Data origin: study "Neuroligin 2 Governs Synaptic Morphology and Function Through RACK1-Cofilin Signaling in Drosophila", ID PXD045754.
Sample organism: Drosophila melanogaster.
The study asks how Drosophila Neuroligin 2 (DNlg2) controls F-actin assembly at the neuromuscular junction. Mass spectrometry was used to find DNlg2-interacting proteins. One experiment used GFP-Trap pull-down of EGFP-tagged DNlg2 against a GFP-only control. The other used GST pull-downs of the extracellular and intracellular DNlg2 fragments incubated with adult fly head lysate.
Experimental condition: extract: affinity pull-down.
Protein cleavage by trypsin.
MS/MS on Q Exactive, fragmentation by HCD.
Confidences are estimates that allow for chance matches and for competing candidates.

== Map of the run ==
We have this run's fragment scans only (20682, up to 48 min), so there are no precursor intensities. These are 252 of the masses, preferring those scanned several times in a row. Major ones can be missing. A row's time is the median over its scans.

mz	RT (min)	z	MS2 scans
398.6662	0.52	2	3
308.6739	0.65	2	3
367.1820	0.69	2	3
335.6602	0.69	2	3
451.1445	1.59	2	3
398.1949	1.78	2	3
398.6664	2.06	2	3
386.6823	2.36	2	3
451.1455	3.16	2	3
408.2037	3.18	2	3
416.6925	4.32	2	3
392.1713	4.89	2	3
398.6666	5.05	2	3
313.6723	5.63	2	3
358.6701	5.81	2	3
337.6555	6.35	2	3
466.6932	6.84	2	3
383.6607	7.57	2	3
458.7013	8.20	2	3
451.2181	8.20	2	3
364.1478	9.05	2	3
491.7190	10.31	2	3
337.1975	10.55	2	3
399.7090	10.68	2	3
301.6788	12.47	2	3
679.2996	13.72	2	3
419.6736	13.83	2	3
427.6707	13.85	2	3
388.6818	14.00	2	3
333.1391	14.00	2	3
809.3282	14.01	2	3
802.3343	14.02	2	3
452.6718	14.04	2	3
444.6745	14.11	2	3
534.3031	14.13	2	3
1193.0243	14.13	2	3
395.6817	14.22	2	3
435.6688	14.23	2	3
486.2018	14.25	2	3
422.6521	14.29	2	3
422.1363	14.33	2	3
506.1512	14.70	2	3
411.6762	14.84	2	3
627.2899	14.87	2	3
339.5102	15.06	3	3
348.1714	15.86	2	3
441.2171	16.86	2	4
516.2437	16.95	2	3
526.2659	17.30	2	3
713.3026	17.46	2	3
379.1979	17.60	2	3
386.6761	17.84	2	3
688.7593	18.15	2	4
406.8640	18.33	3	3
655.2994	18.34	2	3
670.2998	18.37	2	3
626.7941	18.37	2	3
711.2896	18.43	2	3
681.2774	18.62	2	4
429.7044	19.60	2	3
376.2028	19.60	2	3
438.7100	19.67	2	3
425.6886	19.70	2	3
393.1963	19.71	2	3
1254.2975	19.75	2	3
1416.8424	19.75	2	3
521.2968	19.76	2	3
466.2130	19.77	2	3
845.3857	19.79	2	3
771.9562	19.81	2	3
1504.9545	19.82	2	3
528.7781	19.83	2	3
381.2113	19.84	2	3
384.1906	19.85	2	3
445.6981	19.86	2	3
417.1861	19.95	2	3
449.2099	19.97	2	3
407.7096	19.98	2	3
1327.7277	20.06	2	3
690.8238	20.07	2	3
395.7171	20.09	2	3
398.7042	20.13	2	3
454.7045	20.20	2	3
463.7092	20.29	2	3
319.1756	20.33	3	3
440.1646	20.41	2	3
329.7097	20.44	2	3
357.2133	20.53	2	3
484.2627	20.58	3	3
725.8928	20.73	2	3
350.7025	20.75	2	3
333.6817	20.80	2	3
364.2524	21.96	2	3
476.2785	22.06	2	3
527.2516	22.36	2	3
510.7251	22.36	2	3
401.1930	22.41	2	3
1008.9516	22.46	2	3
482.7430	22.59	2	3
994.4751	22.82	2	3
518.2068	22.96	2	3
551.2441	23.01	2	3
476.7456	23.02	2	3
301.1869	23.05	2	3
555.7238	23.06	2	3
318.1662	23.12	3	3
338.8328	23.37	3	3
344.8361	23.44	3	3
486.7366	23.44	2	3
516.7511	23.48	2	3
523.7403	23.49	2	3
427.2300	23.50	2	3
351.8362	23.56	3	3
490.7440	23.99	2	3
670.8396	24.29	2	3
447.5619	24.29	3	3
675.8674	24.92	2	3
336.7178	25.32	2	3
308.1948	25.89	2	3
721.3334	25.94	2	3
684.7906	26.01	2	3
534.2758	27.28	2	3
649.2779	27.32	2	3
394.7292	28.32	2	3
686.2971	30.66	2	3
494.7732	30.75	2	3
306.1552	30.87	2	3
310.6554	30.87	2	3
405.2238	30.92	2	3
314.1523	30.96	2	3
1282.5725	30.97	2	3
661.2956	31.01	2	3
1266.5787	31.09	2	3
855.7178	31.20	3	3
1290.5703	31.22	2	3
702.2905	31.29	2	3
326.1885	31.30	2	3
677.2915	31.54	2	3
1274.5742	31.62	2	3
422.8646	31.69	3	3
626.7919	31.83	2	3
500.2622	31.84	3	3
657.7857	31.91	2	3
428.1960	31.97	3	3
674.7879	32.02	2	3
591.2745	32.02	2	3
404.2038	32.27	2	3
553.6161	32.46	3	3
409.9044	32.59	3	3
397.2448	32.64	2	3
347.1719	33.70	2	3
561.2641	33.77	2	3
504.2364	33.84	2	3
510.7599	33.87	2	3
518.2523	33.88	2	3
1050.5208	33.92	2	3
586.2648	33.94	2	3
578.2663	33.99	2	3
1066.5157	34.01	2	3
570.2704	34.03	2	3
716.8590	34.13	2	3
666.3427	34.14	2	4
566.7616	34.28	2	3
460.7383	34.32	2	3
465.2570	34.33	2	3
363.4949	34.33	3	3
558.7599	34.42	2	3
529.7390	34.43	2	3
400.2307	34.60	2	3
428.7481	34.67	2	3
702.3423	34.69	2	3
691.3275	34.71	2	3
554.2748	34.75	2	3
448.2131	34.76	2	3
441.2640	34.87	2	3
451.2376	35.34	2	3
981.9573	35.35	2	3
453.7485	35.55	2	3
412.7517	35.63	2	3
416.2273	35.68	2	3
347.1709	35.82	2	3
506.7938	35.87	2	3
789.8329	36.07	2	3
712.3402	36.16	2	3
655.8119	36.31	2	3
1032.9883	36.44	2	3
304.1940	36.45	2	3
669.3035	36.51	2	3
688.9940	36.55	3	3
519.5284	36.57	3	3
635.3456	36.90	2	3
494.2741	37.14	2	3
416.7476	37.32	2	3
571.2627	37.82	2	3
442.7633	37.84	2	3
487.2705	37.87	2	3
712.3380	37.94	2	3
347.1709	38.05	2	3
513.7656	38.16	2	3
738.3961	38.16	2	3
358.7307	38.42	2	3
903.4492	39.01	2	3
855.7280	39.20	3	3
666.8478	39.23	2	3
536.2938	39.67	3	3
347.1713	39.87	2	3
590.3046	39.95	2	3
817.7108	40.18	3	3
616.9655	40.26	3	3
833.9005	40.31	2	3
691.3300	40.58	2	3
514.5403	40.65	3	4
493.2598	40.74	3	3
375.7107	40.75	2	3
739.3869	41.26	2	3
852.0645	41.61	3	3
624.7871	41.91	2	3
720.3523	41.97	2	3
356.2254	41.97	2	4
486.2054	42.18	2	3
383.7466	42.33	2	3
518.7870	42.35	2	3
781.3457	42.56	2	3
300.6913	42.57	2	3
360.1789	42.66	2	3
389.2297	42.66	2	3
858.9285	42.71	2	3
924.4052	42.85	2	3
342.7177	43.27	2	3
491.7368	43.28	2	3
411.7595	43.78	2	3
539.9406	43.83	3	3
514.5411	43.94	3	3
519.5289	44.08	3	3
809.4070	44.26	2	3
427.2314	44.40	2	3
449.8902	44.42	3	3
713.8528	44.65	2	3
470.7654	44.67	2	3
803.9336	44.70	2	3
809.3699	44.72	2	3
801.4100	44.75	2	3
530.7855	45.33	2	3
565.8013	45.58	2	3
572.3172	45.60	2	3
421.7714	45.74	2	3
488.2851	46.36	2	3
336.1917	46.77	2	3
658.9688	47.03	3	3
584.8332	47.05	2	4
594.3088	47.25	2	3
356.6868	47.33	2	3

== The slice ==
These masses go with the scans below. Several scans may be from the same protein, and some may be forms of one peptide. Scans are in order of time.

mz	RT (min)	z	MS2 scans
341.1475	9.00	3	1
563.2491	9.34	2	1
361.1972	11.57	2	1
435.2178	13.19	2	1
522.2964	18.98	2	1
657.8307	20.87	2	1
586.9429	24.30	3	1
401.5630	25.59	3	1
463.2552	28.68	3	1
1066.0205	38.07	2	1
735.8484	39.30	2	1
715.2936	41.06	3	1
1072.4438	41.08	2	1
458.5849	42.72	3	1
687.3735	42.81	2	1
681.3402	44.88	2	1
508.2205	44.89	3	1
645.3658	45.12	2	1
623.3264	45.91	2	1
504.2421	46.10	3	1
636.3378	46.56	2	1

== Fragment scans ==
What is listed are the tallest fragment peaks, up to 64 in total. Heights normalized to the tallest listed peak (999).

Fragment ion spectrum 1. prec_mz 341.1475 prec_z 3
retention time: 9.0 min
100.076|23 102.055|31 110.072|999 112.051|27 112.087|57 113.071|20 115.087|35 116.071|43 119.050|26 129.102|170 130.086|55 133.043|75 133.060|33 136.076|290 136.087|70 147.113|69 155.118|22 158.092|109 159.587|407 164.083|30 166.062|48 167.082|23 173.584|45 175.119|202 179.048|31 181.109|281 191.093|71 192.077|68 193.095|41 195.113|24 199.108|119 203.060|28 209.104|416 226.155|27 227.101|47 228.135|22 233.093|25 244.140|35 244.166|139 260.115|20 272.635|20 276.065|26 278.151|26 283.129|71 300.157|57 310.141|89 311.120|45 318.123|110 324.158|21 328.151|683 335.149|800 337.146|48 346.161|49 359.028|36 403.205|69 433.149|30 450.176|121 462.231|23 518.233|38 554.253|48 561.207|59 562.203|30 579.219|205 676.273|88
Best hit: HAHPEDC(cam)R
Est. probability: 99%
Source protein: Gasp, isoform A (Gasp, Q9VNL0)
Peak assignments: Imm-E at 102.06 | Imm-H at 110.07 | Imm-R-NH3 at 112.09 | Imm-C(cam) at 133.04 | y1-NH3 at 158.09 | b3 2+ at 173.58 | y1 at 175.12 | a2 at 181.11 | b2-H2O at 191.09 | internal PE-CO at 199.11 | b2 at 209.10 | internal PE at 227.10 | internal DC(cam) at 276.07 | y2-NH3 at 318.12 | b3-H2O at 328.15 | y2 at 335.15 | b3 at 346.16 | y3-NH3 at 433.15 | y3 at 450.18 | y4-H2O at 561.21 | y4 at 579.22 | y5 at 676.27

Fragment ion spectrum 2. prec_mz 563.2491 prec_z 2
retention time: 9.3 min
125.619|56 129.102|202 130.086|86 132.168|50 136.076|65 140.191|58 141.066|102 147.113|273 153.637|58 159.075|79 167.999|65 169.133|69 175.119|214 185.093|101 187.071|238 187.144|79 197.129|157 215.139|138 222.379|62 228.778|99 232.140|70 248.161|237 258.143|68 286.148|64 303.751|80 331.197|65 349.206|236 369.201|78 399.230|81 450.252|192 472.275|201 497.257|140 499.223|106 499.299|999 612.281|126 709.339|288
Best hit: ADETPDQHGR
Est. probability: 99%
Source protein: Protein transport protein Sec31A (Sec31, A0A0B4LEZ1)
Peak assignments: a2 at 159.08 | y1 at 175.12 | b2 at 187.07 | y2 at 232.14 | y3 at 369.20 | y4 at 497.26 | y5 at 612.28 | y6 at 709.34

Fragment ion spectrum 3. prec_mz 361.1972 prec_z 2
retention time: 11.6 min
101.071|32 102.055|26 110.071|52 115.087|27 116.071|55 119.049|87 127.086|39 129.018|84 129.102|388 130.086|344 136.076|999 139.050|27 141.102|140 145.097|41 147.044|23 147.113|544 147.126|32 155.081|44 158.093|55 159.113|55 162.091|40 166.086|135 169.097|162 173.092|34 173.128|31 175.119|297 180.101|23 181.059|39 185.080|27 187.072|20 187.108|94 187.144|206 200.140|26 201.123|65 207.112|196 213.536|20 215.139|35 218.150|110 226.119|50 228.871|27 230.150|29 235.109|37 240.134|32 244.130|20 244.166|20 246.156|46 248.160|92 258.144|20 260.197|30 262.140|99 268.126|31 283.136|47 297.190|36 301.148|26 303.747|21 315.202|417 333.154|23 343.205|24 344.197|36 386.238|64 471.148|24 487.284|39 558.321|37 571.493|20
Best hit: YATAPAK
Est. probability: 99%
Source protein: Protein transport protein Sec31A (Sec31, A0A0B4LEZ1)
Peak assignments: y1-H2O at 129.10 | y1-NH3 at 130.09 | Imm-Y at 136.08 | internal AP-CO at 141.10 | internal AT-CO at 145.10 | y1 at 147.11 | internal AT-H2O at 155.08 | internal AP at 169.10 | internal AT at 173.09 | y2-H2O at 200.14 | y2-NH3 at 201.12 | a2 at 207.11 | y2 at 218.15 | internal ATA-H2O at 226.12 | b2 at 235.11 | internal APA at 240.13 | internal ATA at 244.13 | y3-H2O at 297.19 | y3 at 315.20 | y4 at 386.24 | y5 at 487.28 | y6 at 558.32

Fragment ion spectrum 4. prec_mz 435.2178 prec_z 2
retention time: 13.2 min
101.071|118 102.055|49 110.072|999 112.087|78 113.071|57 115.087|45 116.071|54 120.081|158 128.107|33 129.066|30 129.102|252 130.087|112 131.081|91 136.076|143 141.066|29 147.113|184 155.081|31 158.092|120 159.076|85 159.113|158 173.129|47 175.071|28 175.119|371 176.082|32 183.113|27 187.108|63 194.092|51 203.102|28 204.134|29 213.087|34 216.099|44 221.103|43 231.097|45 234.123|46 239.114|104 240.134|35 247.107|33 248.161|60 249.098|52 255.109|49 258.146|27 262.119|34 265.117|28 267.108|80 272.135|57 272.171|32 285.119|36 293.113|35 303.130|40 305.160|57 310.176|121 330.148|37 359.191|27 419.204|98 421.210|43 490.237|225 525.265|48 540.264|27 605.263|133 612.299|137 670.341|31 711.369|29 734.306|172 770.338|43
Best hit: ASVSSQYK
Est. probability: 90%
Source protein: Protein transport protein Sec31A (Sec31, A0A0B4LEZ1)
Peak assignments: Imm-Q at 101.07 | y1-H2O at 129.10 | y1-NH3 at 130.09 | a2 at 131.08 | Imm-Y at 136.08 | b2-H2O at 141.07 | y1 at 147.11 | b2 at 159.08 | b3-H2O at 240.13 | b3 at 258.15 | y2 at 310.18 | y3-NH3 at 421.21 | y4 at 525.27 | y5 at 612.30 | y6 at 711.37

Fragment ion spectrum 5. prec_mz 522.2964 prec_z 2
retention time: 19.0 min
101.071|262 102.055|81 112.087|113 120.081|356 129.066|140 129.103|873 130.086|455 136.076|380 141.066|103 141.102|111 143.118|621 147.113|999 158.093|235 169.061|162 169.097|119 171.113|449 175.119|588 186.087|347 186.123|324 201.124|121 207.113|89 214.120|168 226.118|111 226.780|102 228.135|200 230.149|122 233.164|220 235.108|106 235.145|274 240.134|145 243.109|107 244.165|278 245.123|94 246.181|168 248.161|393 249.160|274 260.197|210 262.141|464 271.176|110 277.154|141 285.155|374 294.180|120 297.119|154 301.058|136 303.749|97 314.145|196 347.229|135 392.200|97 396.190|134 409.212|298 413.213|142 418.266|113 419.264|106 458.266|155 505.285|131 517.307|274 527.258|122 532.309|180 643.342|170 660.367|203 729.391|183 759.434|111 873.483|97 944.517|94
Best hit: VANVQNAVTK
Est. probability: 99%
Source protein: omega-amidase (Dmel\CG8132, Q9VHE4)
Peak assignments: Imm-Q at 101.07 | y1-H2O at 129.10 | y1-NH3 at 130.09 | a2 at 143.12 | y1 at 147.11 | b2 at 171.11 | y2-H2O at 230.15 | y2 at 248.16 | b3 at 285.16 | internal QNA at 314.15 | y3 at 347.23 | internal ANVQ at 413.21 | y4 at 418.27 | y5 at 532.31 | y6-NH3 at 643.34 | y6 at 660.37 | y7 at 759.43 | y8 at 873.48 | y9 at 944.52

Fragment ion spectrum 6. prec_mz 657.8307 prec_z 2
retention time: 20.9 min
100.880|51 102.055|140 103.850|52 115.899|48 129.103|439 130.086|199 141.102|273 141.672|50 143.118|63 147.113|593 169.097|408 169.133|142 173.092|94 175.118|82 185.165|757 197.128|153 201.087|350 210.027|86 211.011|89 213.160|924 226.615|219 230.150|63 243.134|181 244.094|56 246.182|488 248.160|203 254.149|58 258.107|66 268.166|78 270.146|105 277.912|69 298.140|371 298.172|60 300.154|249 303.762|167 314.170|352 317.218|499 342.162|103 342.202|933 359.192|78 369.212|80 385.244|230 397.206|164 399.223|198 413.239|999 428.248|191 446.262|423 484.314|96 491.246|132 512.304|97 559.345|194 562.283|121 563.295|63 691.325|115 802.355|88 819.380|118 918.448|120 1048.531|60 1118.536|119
Best hit: VPAEVQEANETK
Est. probability: 99%
Source protein: Valine--tRNA ligase (ValRS, A0A0B4KF06)
Peak assignments: Imm-E at 102.06 | y1-H2O at 129.10 | y1-NH3 at 130.09 | y1 at 147.11 | a2 at 169.13 | b2 at 197.13 | y2-H2O at 230.15 | y2 at 248.16 | b3 at 268.17 | y3-H2O at 359.19 | a4 at 369.21 | b4 at 397.21 | y4 at 491.25 | y5 at 562.28 | y6 at 691.33 | y7-NH3 at 802.36 | y7 at 819.38 | y8 at 918.45 | y10 at 1118.54

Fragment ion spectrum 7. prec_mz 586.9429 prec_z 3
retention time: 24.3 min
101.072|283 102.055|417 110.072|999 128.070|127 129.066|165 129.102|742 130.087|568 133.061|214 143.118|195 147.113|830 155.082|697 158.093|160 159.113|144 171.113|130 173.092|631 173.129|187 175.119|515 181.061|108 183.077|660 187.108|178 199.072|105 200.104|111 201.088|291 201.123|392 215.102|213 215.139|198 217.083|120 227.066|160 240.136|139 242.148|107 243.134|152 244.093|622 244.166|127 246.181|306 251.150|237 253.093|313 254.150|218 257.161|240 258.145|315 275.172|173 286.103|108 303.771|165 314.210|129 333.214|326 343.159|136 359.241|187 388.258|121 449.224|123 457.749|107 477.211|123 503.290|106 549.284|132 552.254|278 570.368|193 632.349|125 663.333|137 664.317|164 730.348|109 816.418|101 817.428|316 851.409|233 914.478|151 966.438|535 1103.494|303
Best hit: EAVDQLHDSTNSESVK
Est. probability: 99%
Source protein: mannose-6-phosphate isomerase (Mpi, Q9VH77)
Peak assignments: Imm-Q at 101.07 | a1 at 102.06 | Imm-H at 110.07 | y1-H2O at 129.10 | y1-NH3 at 130.09 | internal AV-CO at 143.12 | y1 at 147.11 | internal SV-CO at 159.11 | internal AV at 171.11 | a2 at 173.09 | b2-H2O at 183.08 | internal SV at 187.11 | internal SE-H2O at 199.07 | b2 at 201.09 | internal VD at 215.10 | internal SE at 217.08 | internal QL at 242.15 | internal DQ at 244.09 | y2 at 246.18 | internal LH at 251.15 | internal HD at 253.09 | y3 at 333.21 | internal VDQ at 343.16 | y5 at 549.28 | y10 2+ at 552.25 | y6 at 663.33 | y12-NH3 2+ at 664.32 | y13 2+ at 730.35 | y8 at 851.41 | y9 at 966.44 | y10 at 1103.49

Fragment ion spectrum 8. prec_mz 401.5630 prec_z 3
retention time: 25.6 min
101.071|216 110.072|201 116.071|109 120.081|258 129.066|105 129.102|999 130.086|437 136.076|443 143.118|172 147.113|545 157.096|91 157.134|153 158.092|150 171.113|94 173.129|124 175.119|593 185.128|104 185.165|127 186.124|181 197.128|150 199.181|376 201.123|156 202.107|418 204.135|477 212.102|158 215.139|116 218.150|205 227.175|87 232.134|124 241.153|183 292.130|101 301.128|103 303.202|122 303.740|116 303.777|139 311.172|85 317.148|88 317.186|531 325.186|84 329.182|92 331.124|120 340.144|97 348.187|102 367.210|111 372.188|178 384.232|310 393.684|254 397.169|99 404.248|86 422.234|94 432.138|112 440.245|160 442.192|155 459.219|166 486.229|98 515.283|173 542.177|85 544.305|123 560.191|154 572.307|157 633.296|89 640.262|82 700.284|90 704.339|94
Best hit: KSDQLVQTVGK
Est. probability: 99%
Source protein: Valine--tRNA ligase (ValRS, A0A0B4KF06)
Peak assignments: Imm-Q at 101.07 | y1-H2O at 129.10 | y1-NH3 at 130.09 | y1 at 147.11 | y2-H2O at 186.12 | y2 at 204.14 | y3 at 303.20 | y4 at 404.25 | b4-NH3 at 442.19 | b4 at 459.22 | y5-NH3 at 515.28 | a5 at 544.31 | b5 at 572.31

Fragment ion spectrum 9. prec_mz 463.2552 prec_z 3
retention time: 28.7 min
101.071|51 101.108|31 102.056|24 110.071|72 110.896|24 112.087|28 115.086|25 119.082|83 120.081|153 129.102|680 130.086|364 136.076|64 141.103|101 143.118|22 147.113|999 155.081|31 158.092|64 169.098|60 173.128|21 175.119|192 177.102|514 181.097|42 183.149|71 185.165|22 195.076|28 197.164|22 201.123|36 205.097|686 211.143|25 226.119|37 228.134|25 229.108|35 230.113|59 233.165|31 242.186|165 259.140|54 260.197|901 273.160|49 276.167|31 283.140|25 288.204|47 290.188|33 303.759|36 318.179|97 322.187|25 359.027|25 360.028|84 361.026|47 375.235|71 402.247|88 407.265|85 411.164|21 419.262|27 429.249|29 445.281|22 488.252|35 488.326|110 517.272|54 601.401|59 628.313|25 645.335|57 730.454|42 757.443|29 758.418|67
Best hit: TQQGDKEILVTR
Est. probability: 90%
Source protein: mannose-6-phosphate isomerase (Mpi, Q9VH77)
Peak assignments: Imm-Q at 101.07 | Imm-K at 101.11 | Imm-E at 102.06 | Imm-R-NH3 at 112.09 | y1-NH3 at 158.09 | y1 at 175.12 | b2 at 230.11 | y2-NH3 at 259.14 | y2 at 276.17 | y3 at 375.24 | y4 at 488.33 | y5 at 601.40 | y6 at 730.45

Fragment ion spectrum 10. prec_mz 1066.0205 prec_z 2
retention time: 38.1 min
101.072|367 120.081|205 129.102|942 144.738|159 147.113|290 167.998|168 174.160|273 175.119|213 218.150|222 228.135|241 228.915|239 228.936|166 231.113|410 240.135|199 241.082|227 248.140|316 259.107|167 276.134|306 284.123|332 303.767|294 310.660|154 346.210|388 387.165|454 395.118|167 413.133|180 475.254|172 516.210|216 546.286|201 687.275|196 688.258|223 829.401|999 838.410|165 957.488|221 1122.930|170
Best hit: QFQEGDINIEKPADAEGAAK
Est. probability: 90%
Source protein: Acyl-CoA binding protein 5 (Acbp5, Q9VSP9)
Peak assignments: a1 at 101.07 | Imm-F at 120.08 | y1-H2O at 129.10 | y1 at 147.11 | y2 at 218.15 | internal IN at 228.14 | a2 at 248.14 | b2-NH3 at 259.11 | b2 at 276.13 | internal PAD at 284.12 | y4 at 346.21 | b3-NH3 at 387.17 | y5 at 475.25 | b4-NH3 at 516.21 | y6 at 546.29 | b6-H2O at 687.28 | b6-NH3 at 688.26 | y9 at 829.40 | y10 at 957.49

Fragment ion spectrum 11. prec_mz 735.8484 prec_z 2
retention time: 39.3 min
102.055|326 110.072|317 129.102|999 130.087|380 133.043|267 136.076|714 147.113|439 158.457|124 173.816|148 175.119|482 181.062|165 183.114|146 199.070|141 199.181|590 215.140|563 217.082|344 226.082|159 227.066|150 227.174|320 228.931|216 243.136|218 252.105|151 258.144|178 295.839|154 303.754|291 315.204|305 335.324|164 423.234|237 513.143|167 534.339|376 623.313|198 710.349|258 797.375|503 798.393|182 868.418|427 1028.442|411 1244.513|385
Best hit: LLSEC(cam)ASSAEFTR
Est. probability: 99%
Source protein: Protein transport protein Sec31A (Sec31, A0A0B4LEZ1)
Peak assignments: Imm-E at 102.06 | Imm-C(cam) at 133.04 | y1 at 175.12 | a2 at 199.18 | b2 at 227.17 | y3 at 423.23 | y5 at 623.31 | y6 at 710.35 | y7 at 797.38 | y8 at 868.42 | y9 at 1028.44 | y11 at 1244.51

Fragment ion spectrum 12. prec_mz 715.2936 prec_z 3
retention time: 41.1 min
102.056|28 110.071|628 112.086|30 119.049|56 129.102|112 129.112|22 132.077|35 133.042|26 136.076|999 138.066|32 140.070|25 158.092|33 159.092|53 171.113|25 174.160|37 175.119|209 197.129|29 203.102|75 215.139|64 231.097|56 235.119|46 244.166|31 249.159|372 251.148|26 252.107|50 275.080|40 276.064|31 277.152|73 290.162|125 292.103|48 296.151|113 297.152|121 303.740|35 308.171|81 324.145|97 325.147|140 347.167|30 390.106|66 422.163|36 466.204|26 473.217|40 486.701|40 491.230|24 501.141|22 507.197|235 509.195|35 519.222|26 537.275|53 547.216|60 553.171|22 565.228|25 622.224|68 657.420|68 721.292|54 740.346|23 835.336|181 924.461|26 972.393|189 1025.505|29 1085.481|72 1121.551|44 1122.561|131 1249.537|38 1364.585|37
Best hit: YLTENC(cam)DYLHNVDC(cam)GDR
Est. probability: 90%
Source protein: Gasp, isoform A (Gasp, Q9VNL0)
Peak assignments: Imm-E at 102.06 | Imm-H at 110.07 | Imm-R-NH3 at 112.09 | Imm-R at 129.11 | Imm-C(cam) at 133.04 | Imm-Y at 136.08 | y1-NH3 at 158.09 | y1 at 175.12 | internal LT-H2O at 197.13 | internal TE-CO at 203.10 | internal LT at 215.14 | internal TE at 231.10 | a2 at 249.16 | internal LH at 251.15 | internal HN at 252.11 | internal NC(cam) at 275.08 | internal C(cam)D at 276.06 | b2 at 277.15 | y3 at 347.17 | internal NC(cam)D at 390.11 | internal HNVD at 466.20 | y8 2+ at 486.70 | y4 at 507.20 | internal NC(cam)DY at 553.17 | y5 at 622.22 | y6 at 721.29 | y7 at 835.34 | y8 at 972.39 | y9 at 1085.48

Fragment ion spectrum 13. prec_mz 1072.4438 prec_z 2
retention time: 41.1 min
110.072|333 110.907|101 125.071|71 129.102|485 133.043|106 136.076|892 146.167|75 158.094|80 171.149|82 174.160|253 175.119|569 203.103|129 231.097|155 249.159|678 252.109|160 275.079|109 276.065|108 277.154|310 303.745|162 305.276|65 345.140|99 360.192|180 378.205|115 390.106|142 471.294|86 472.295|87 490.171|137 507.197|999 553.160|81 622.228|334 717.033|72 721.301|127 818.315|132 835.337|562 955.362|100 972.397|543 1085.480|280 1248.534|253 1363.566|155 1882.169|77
The same neutral mass as scan 12, at another charge and at about the same time. Shared peaks include that scan's b2, y1, y4, y5, y6, y7, y8 and y9.
Best hit: YLTENC(cam)DYLHNVDC(cam)GDR
Est. probability: 99%
Source protein: Gasp, isoform A (Gasp, Q9VNL0)
Peak assignments: Imm-H at 110.07 | Imm-C(cam) at 133.04 | Imm-Y at 136.08 | y1-NH3 at 158.09 | y1 at 175.12 | internal TE-CO at 203.10 | internal TE at 231.10 | a2 at 249.16 | internal HN at 252.11 | internal NC(cam) at 275.08 | internal C(cam)D at 276.07 | b2 at 277.15 | internal TEN at 345.14 | b3-H2O at 360.19 | b3 at 378.21 | internal NC(cam)D at 390.11 | y4-NH3 at 490.17 | y4 at 507.20 | y5 at 622.23 | y6 at 721.30 | y7-NH3 at 818.32 | y7 at 835.34 | y8-NH3 at 955.36 | y8 at 972.40 | y9 at 1085.48 | y10 at 1248.53 | y11 at 1363.57

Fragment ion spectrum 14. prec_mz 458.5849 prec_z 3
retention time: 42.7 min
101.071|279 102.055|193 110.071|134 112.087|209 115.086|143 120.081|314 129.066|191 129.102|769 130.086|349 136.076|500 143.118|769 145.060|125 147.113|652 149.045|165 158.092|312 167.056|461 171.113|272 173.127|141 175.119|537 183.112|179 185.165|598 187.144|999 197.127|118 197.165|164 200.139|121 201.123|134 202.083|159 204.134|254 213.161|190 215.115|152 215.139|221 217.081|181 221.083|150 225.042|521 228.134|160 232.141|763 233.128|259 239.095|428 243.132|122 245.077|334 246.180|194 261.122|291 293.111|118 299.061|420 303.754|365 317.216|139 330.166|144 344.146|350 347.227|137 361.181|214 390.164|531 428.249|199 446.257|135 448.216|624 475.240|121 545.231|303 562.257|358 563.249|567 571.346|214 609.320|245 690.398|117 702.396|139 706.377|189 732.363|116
Best hit: KSELLAGLNSEGR
Est. probability: 99%
Source protein: Gasp, isoform A (Gasp, Q9VNL0)
Peak assignments: Imm-E at 102.06 | Imm-R-NH3 at 112.09 | y1-NH3 at 158.09 | y1 at 175.12 | y2-NH3 at 215.12 | y2 at 232.14 | y3 at 361.18 | y4 at 448.22 | y5-NH3 at 545.23 | y5 at 562.26 | b5 at 571.35 | y7 at 732.36

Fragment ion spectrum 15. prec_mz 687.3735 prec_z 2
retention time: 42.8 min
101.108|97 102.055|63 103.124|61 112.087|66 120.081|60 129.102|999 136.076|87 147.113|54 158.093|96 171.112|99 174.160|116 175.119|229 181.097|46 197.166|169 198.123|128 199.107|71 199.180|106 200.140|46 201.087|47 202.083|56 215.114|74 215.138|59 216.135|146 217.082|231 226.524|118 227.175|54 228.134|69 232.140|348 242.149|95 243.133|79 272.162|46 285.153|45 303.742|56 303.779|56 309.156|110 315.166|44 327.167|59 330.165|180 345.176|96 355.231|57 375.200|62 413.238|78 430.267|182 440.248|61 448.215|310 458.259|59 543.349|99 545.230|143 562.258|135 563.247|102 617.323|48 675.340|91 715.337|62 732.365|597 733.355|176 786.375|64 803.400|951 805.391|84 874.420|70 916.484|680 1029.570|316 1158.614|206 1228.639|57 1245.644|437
The same neutral mass as scan 14, in a different charge state and at about the same time. Recurring here: that scan's y1, y2, y4, y5 and y7.
Best hit: KSELLAGLNSEGR
Est. probability: 99%
Source protein: Gasp, isoform A (Gasp, Q9VNL0)
Peak assignments: a1 at 101.11 | Imm-E at 102.06 | Imm-R-NH3 at 112.09 | y1-NH3 at 158.09 | internal GL at 171.11 | y1 at 175.12 | b2-H2O at 198.12 | b2-NH3 at 199.11 | internal LL-CO at 199.18 | internal LN-CO at 200.14 | internal NS at 202.08 | y2-NH3 at 215.11 | internal EL-CO at 215.14 | b2 at 216.14 | internal SE at 217.08 | internal LL at 227.18 | internal LN at 228.13 | y2 at 232.14 | internal LAG at 242.15 | internal EL at 243.13 | internal GLN at 285.15 | internal LNS at 315.17 | b3-H2O at 327.17 | internal SEL at 330.17 | b3 at 345.18 | internal LLAG at 355.23 | a4 at 430.27 | b4-H2O at 440.25 | y4 at 448.22 | b4 at 458.26 | y5-NH3 at 545.23 | y5 at 562.26 | y6 at 675.34 | y7-NH3 at 715.34 | y7 at 732.37 | y8-NH3 at 786.38 | y8 at 803.40 | y9 at 916.48 | y10 at 1029.57 | y11 at 1158.61 | y12 at 1245.64

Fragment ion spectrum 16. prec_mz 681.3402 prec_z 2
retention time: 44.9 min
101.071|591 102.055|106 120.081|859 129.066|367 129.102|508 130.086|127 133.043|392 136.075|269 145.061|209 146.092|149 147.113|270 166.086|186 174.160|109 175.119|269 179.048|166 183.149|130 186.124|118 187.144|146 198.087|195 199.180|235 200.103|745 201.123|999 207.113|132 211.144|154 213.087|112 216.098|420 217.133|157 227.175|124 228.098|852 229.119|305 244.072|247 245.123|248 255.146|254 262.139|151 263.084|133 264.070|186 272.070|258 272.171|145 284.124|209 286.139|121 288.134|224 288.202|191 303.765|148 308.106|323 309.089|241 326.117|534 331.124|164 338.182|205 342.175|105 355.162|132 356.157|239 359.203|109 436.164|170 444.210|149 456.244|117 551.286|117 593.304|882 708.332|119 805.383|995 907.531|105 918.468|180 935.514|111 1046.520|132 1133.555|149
Best hit: DLSGALPDAYSPR
Est. probability: 99%
Source protein: Valine--tRNA ligase (ValRS, A0A0B4KF06)
Peak assignments: Imm-Y at 136.08 | y1 at 175.12 | internal SGA-H2O at 198.09 | a2 at 201.12 | internal SGA at 216.10 | b2 at 229.12 | y2-NH3 at 255.15 | y2 at 272.17 | internal PDA at 284.12 | y3-NH3 at 342.18 | b4-H2O at 355.16 | y3 at 359.20 | b5 at 444.21 | y5 at 593.30 | y6 at 708.33 | y7 at 805.38 | y8 at 918.47 | y10 at 1046.52 | y11 at 1133.56

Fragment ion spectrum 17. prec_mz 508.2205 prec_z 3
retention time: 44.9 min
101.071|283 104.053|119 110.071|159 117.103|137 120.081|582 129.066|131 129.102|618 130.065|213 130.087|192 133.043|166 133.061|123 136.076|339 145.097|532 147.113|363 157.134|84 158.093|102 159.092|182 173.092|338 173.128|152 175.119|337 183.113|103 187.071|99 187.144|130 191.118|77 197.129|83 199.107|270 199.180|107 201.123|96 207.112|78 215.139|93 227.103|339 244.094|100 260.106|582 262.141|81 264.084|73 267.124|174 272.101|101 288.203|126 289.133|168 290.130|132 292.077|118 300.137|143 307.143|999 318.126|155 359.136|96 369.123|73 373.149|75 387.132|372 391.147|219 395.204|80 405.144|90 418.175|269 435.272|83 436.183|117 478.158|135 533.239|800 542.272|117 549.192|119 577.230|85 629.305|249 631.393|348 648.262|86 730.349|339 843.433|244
Best hit: VC(cam)MWADQVPEC(cam)K
Est. probability: 99%
Source protein: Gasp, isoform A (Gasp, Q9VNL0)
Peak assignments: Imm-Q at 101.07 | Imm-M at 104.05 | y1-H2O at 129.10 | y1-NH3 at 130.09 | Imm-C(cam) at 133.04 | y1 at 147.11 | Imm-W at 159.09 | b2 at 260.11 | y4 2+ at 267.12 | y2-H2O at 289.13 | y2 at 307.14 | internal PEC(cam)-H2O at 369.12 | internal WAD at 373.15 | internal PEC(cam) at 387.13 | b3 at 391.15 | y3-H2O at 418.18 | y3 at 436.18 | internal C(cam)MW at 478.16 | y4 at 533.24 | internal C(cam)MWA at 549.19 | b4 at 577.23 | b5 at 648.26
Likely co-fragmented peptide: TALTSFGYR, 2+, precursor 508.26. Ions: b2 at 173.09 | y1 at 175.12 | y3 at 395.20 | y4 at 542.27 | y5 at 629.31 | y6 at 730.35 | y7 at 843.43

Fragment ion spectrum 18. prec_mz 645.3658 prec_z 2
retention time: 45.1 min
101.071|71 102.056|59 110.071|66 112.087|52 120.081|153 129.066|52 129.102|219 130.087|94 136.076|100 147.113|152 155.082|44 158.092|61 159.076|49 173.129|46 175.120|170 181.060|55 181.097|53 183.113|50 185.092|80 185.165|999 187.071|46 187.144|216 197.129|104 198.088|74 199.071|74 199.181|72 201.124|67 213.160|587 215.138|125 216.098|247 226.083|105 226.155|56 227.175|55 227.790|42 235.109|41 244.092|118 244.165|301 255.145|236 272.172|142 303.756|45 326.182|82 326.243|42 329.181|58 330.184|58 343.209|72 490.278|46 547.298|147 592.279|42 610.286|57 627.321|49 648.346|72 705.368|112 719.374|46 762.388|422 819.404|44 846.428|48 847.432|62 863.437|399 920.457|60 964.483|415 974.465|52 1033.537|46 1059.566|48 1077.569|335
Best hit: VILTTGGTGFAPR
Est. probability: 99%
Source protein: Molybdenum cofactor synthesis protein cinnamon (cin, P39205)
Peak assignments: Imm-R-NH3 at 112.09 | Imm-F at 120.08 | y1-NH3 at 158.09 | internal TG at 159.08 | y1 at 175.12 | a2 at 185.17 | internal LT-CO at 187.14 | internal LT-H2O at 197.13 | internal TGG-H2O at 198.09 | internal IL-CO at 199.18 | b2 at 213.16 | internal LT at 215.14 | internal TGG at 216.10 | internal IL at 227.18 | y2-NH3 at 255.15 | y2 at 272.17 | y3-NH3 at 326.18 | b3 at 326.24 | y3 at 343.21 | y4 at 490.28 | y5 at 547.30 | y6 at 648.35 | y7 at 705.37 | y8 at 762.39 | y9 at 863.44 | y10 at 964.48 | y11-H2O at 1059.57 | y11 at 1077.57

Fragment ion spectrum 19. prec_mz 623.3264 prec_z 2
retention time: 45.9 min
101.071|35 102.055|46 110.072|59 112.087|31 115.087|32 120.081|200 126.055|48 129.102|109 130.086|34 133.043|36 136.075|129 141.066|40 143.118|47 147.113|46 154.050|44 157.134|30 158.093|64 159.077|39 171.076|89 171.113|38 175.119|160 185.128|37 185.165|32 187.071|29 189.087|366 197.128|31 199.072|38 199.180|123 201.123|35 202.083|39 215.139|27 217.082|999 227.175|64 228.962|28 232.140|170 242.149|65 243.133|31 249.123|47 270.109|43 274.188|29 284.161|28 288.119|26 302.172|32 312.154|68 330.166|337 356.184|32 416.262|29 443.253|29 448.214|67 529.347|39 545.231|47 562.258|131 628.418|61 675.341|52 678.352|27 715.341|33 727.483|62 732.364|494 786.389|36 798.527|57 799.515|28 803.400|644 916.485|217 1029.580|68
Compared with scan 15, this peptide measures about 128.09 Da lighter. Recurring here: that scan's y1, y2, y4, y5, y6, y7, y8 and y9. Shifted by that mass: that scan's b3 to 217.08 (b2 here), b4 to 330.17 (b3 here).
Best hit: SELLAGLNSEGR
Est. probability: 99%
Source protein: Gasp, isoform A (Gasp, Q9VNL0)
Peak assignments: Imm-E at 102.06 | Imm-R-NH3 at 112.09 | internal GL-CO at 143.12 | internal LA-CO at 157.13 | y1-NH3 at 158.09 | internal EG-CO at 159.08 | internal GL at 171.11 | y1 at 175.12 | internal LA at 185.13 | internal EG at 187.07 | a2 at 189.09 | b2-H2O at 199.07 | internal LL-CO at 199.18 | internal NS at 202.08 | internal EL-CO at 215.14 | b2 at 217.08 | internal LL at 227.18 | y2 at 232.14 | internal LAG at 242.15 | internal EL at 243.13 | a3 at 302.17 | b3-H2O at 312.15 | b3 at 330.17 | b4 at 443.25 | y4 at 448.21 | y5-NH3 at 545.23 | y5 at 562.26 | y6 at 675.34 | y7-NH3 at 715.34 | y7 at 732.36 | y8 at 803.40 | y9 at 916.49

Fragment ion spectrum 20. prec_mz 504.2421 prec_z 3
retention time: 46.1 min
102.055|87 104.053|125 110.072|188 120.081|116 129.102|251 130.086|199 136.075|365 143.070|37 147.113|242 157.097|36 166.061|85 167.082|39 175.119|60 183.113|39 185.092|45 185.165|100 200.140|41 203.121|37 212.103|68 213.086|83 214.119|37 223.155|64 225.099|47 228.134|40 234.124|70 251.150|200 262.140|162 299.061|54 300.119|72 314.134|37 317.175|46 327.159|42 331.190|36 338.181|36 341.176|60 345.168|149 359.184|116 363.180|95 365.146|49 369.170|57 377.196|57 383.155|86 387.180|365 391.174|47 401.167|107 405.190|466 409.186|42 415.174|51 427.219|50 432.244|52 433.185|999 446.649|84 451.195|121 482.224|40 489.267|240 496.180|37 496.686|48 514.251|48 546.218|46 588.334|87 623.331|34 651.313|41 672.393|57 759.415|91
Best hit: VPDSTYEMVGGLDK
Est. probability: 90%
Source protein: 26S proteasome regulatory subunit 8 (Rpt6, O18413)
Peak assignments: Imm-E at 102.06 | Imm-M at 104.05 | y1-H2O at 129.10 | y1-NH3 at 130.09 | Imm-Y at 136.08 | y1 at 147.11 | internal VGG at 214.12 | internal GGL at 228.13 | y2 at 262.14 | internal PDS at 300.12 | internal PDST at 401.17 | y4 at 432.24 | b5-H2O at 482.22 | y5 at 489.27 | y6 at 588.33

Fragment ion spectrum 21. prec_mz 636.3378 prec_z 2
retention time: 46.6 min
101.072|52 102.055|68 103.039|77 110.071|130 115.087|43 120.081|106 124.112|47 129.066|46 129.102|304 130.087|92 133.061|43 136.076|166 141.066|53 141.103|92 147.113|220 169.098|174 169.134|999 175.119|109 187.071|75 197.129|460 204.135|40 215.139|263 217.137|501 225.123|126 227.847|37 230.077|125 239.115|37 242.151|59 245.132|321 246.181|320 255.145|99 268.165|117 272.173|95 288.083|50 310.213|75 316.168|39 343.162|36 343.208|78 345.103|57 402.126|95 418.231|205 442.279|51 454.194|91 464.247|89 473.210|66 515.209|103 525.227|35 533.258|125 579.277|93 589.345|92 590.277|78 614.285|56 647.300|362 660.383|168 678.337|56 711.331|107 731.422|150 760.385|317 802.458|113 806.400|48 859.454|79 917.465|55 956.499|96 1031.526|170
Best hit: LMAPVLGGN(deam)GDVK
Est. probability: 99%
Source protein: Cullin-associated NEDD8-dissociated protein 1 (Cand1, Q9VKY2)
Peak assignments: y1-H2O at 129.10 | y1-NH3 at 130.09 | y1 at 147.11 | a2 at 217.14 | internal GGN(deam) at 230.08 | b2 at 245.13 | y2 at 246.18 | internal APV at 268.17 | internal N(deam)GD at 288.08 | internal PVL at 310.21 | b3 at 316.17 | internal LGGN(deam) at 343.16 | internal GN(deam)GD at 345.10 | y4 at 418.23 | y5 at 533.26 | y6 at 590.28 | y7 at 647.30 | y8 at 760.39 | y9 at 859.45 | y10 at 956.50

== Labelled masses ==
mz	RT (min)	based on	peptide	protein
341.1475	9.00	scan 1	HAHPEDC(cam)R	Gasp
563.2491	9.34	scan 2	ADETPDQHGR	Sec31
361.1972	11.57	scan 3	YATAPAK	Sec31
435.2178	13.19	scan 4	ASVSSQYK	Sec31
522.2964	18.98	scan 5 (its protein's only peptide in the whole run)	VANVQNAVTK	omega-amidase (Q9VHE4) (rests on one peptide)
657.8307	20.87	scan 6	VPAEVQEANETK	ValRS
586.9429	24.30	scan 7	EAVDQLHDSTNSESVK	Mpi
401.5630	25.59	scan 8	KSDQLVQTVGK	ValRS
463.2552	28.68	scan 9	TQQGDKEILVTR	Mpi
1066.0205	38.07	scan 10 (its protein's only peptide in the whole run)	QFQEGDINIEKPADAEGAAK	Acbp5 (rests on one peptide)
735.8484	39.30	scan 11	LLSEC(cam)ASSAEFTR	Sec31
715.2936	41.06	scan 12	YLTENC(cam)DYLHNVDC(cam)GDR	Gasp
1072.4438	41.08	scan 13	YLTENC(cam)DYLHNVDC(cam)GDR	Gasp
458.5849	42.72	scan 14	KSELLAGLNSEGR	Gasp
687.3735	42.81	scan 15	KSELLAGLNSEGR	Gasp
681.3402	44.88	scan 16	DLSGALPDAYSPR	ValRS
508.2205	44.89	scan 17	VC(cam)MWADQVPEC(cam)K	Gasp
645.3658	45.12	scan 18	VILTTGGTGFAPR	cin
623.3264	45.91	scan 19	SELLAGLNSEGR	Gasp
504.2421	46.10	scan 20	VPDSTYEMVGGLDK	Rpt6
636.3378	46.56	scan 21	LMAPVLGGN(deam)GDVK	Cand1

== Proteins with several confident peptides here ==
- Scans 1, 12, 13, 14, 15, 17 and 19: 5 peptides of Gasp, isoform A (Gasp, Q9VNL0). These scans cover residues 65-81, 134-145, 170-177 and 232-244 of its 258 residues.
- Scans 2, 3, 4 and 11: 4 peptides of Protein transport protein Sec31A (Sec31, A0A0B4LEZ1). These scans cover residues 59-66, 241-247, 437-446 and 667-679 of its 1260 residues.
- Scans 6, 8 and 16: 3 peptides of Valine--tRNA ligase (ValRS, A0A0B4KF06). These scans cover residues 85-97, 999-1009 and 1023-1034 of its 1055 residues.
- Scans 7 and 9: 2 peptides of mannose-6-phosphate isomerase (Mpi, Q9VH77). These scans cover residues 150-165 and 346-357 of its 396 residues.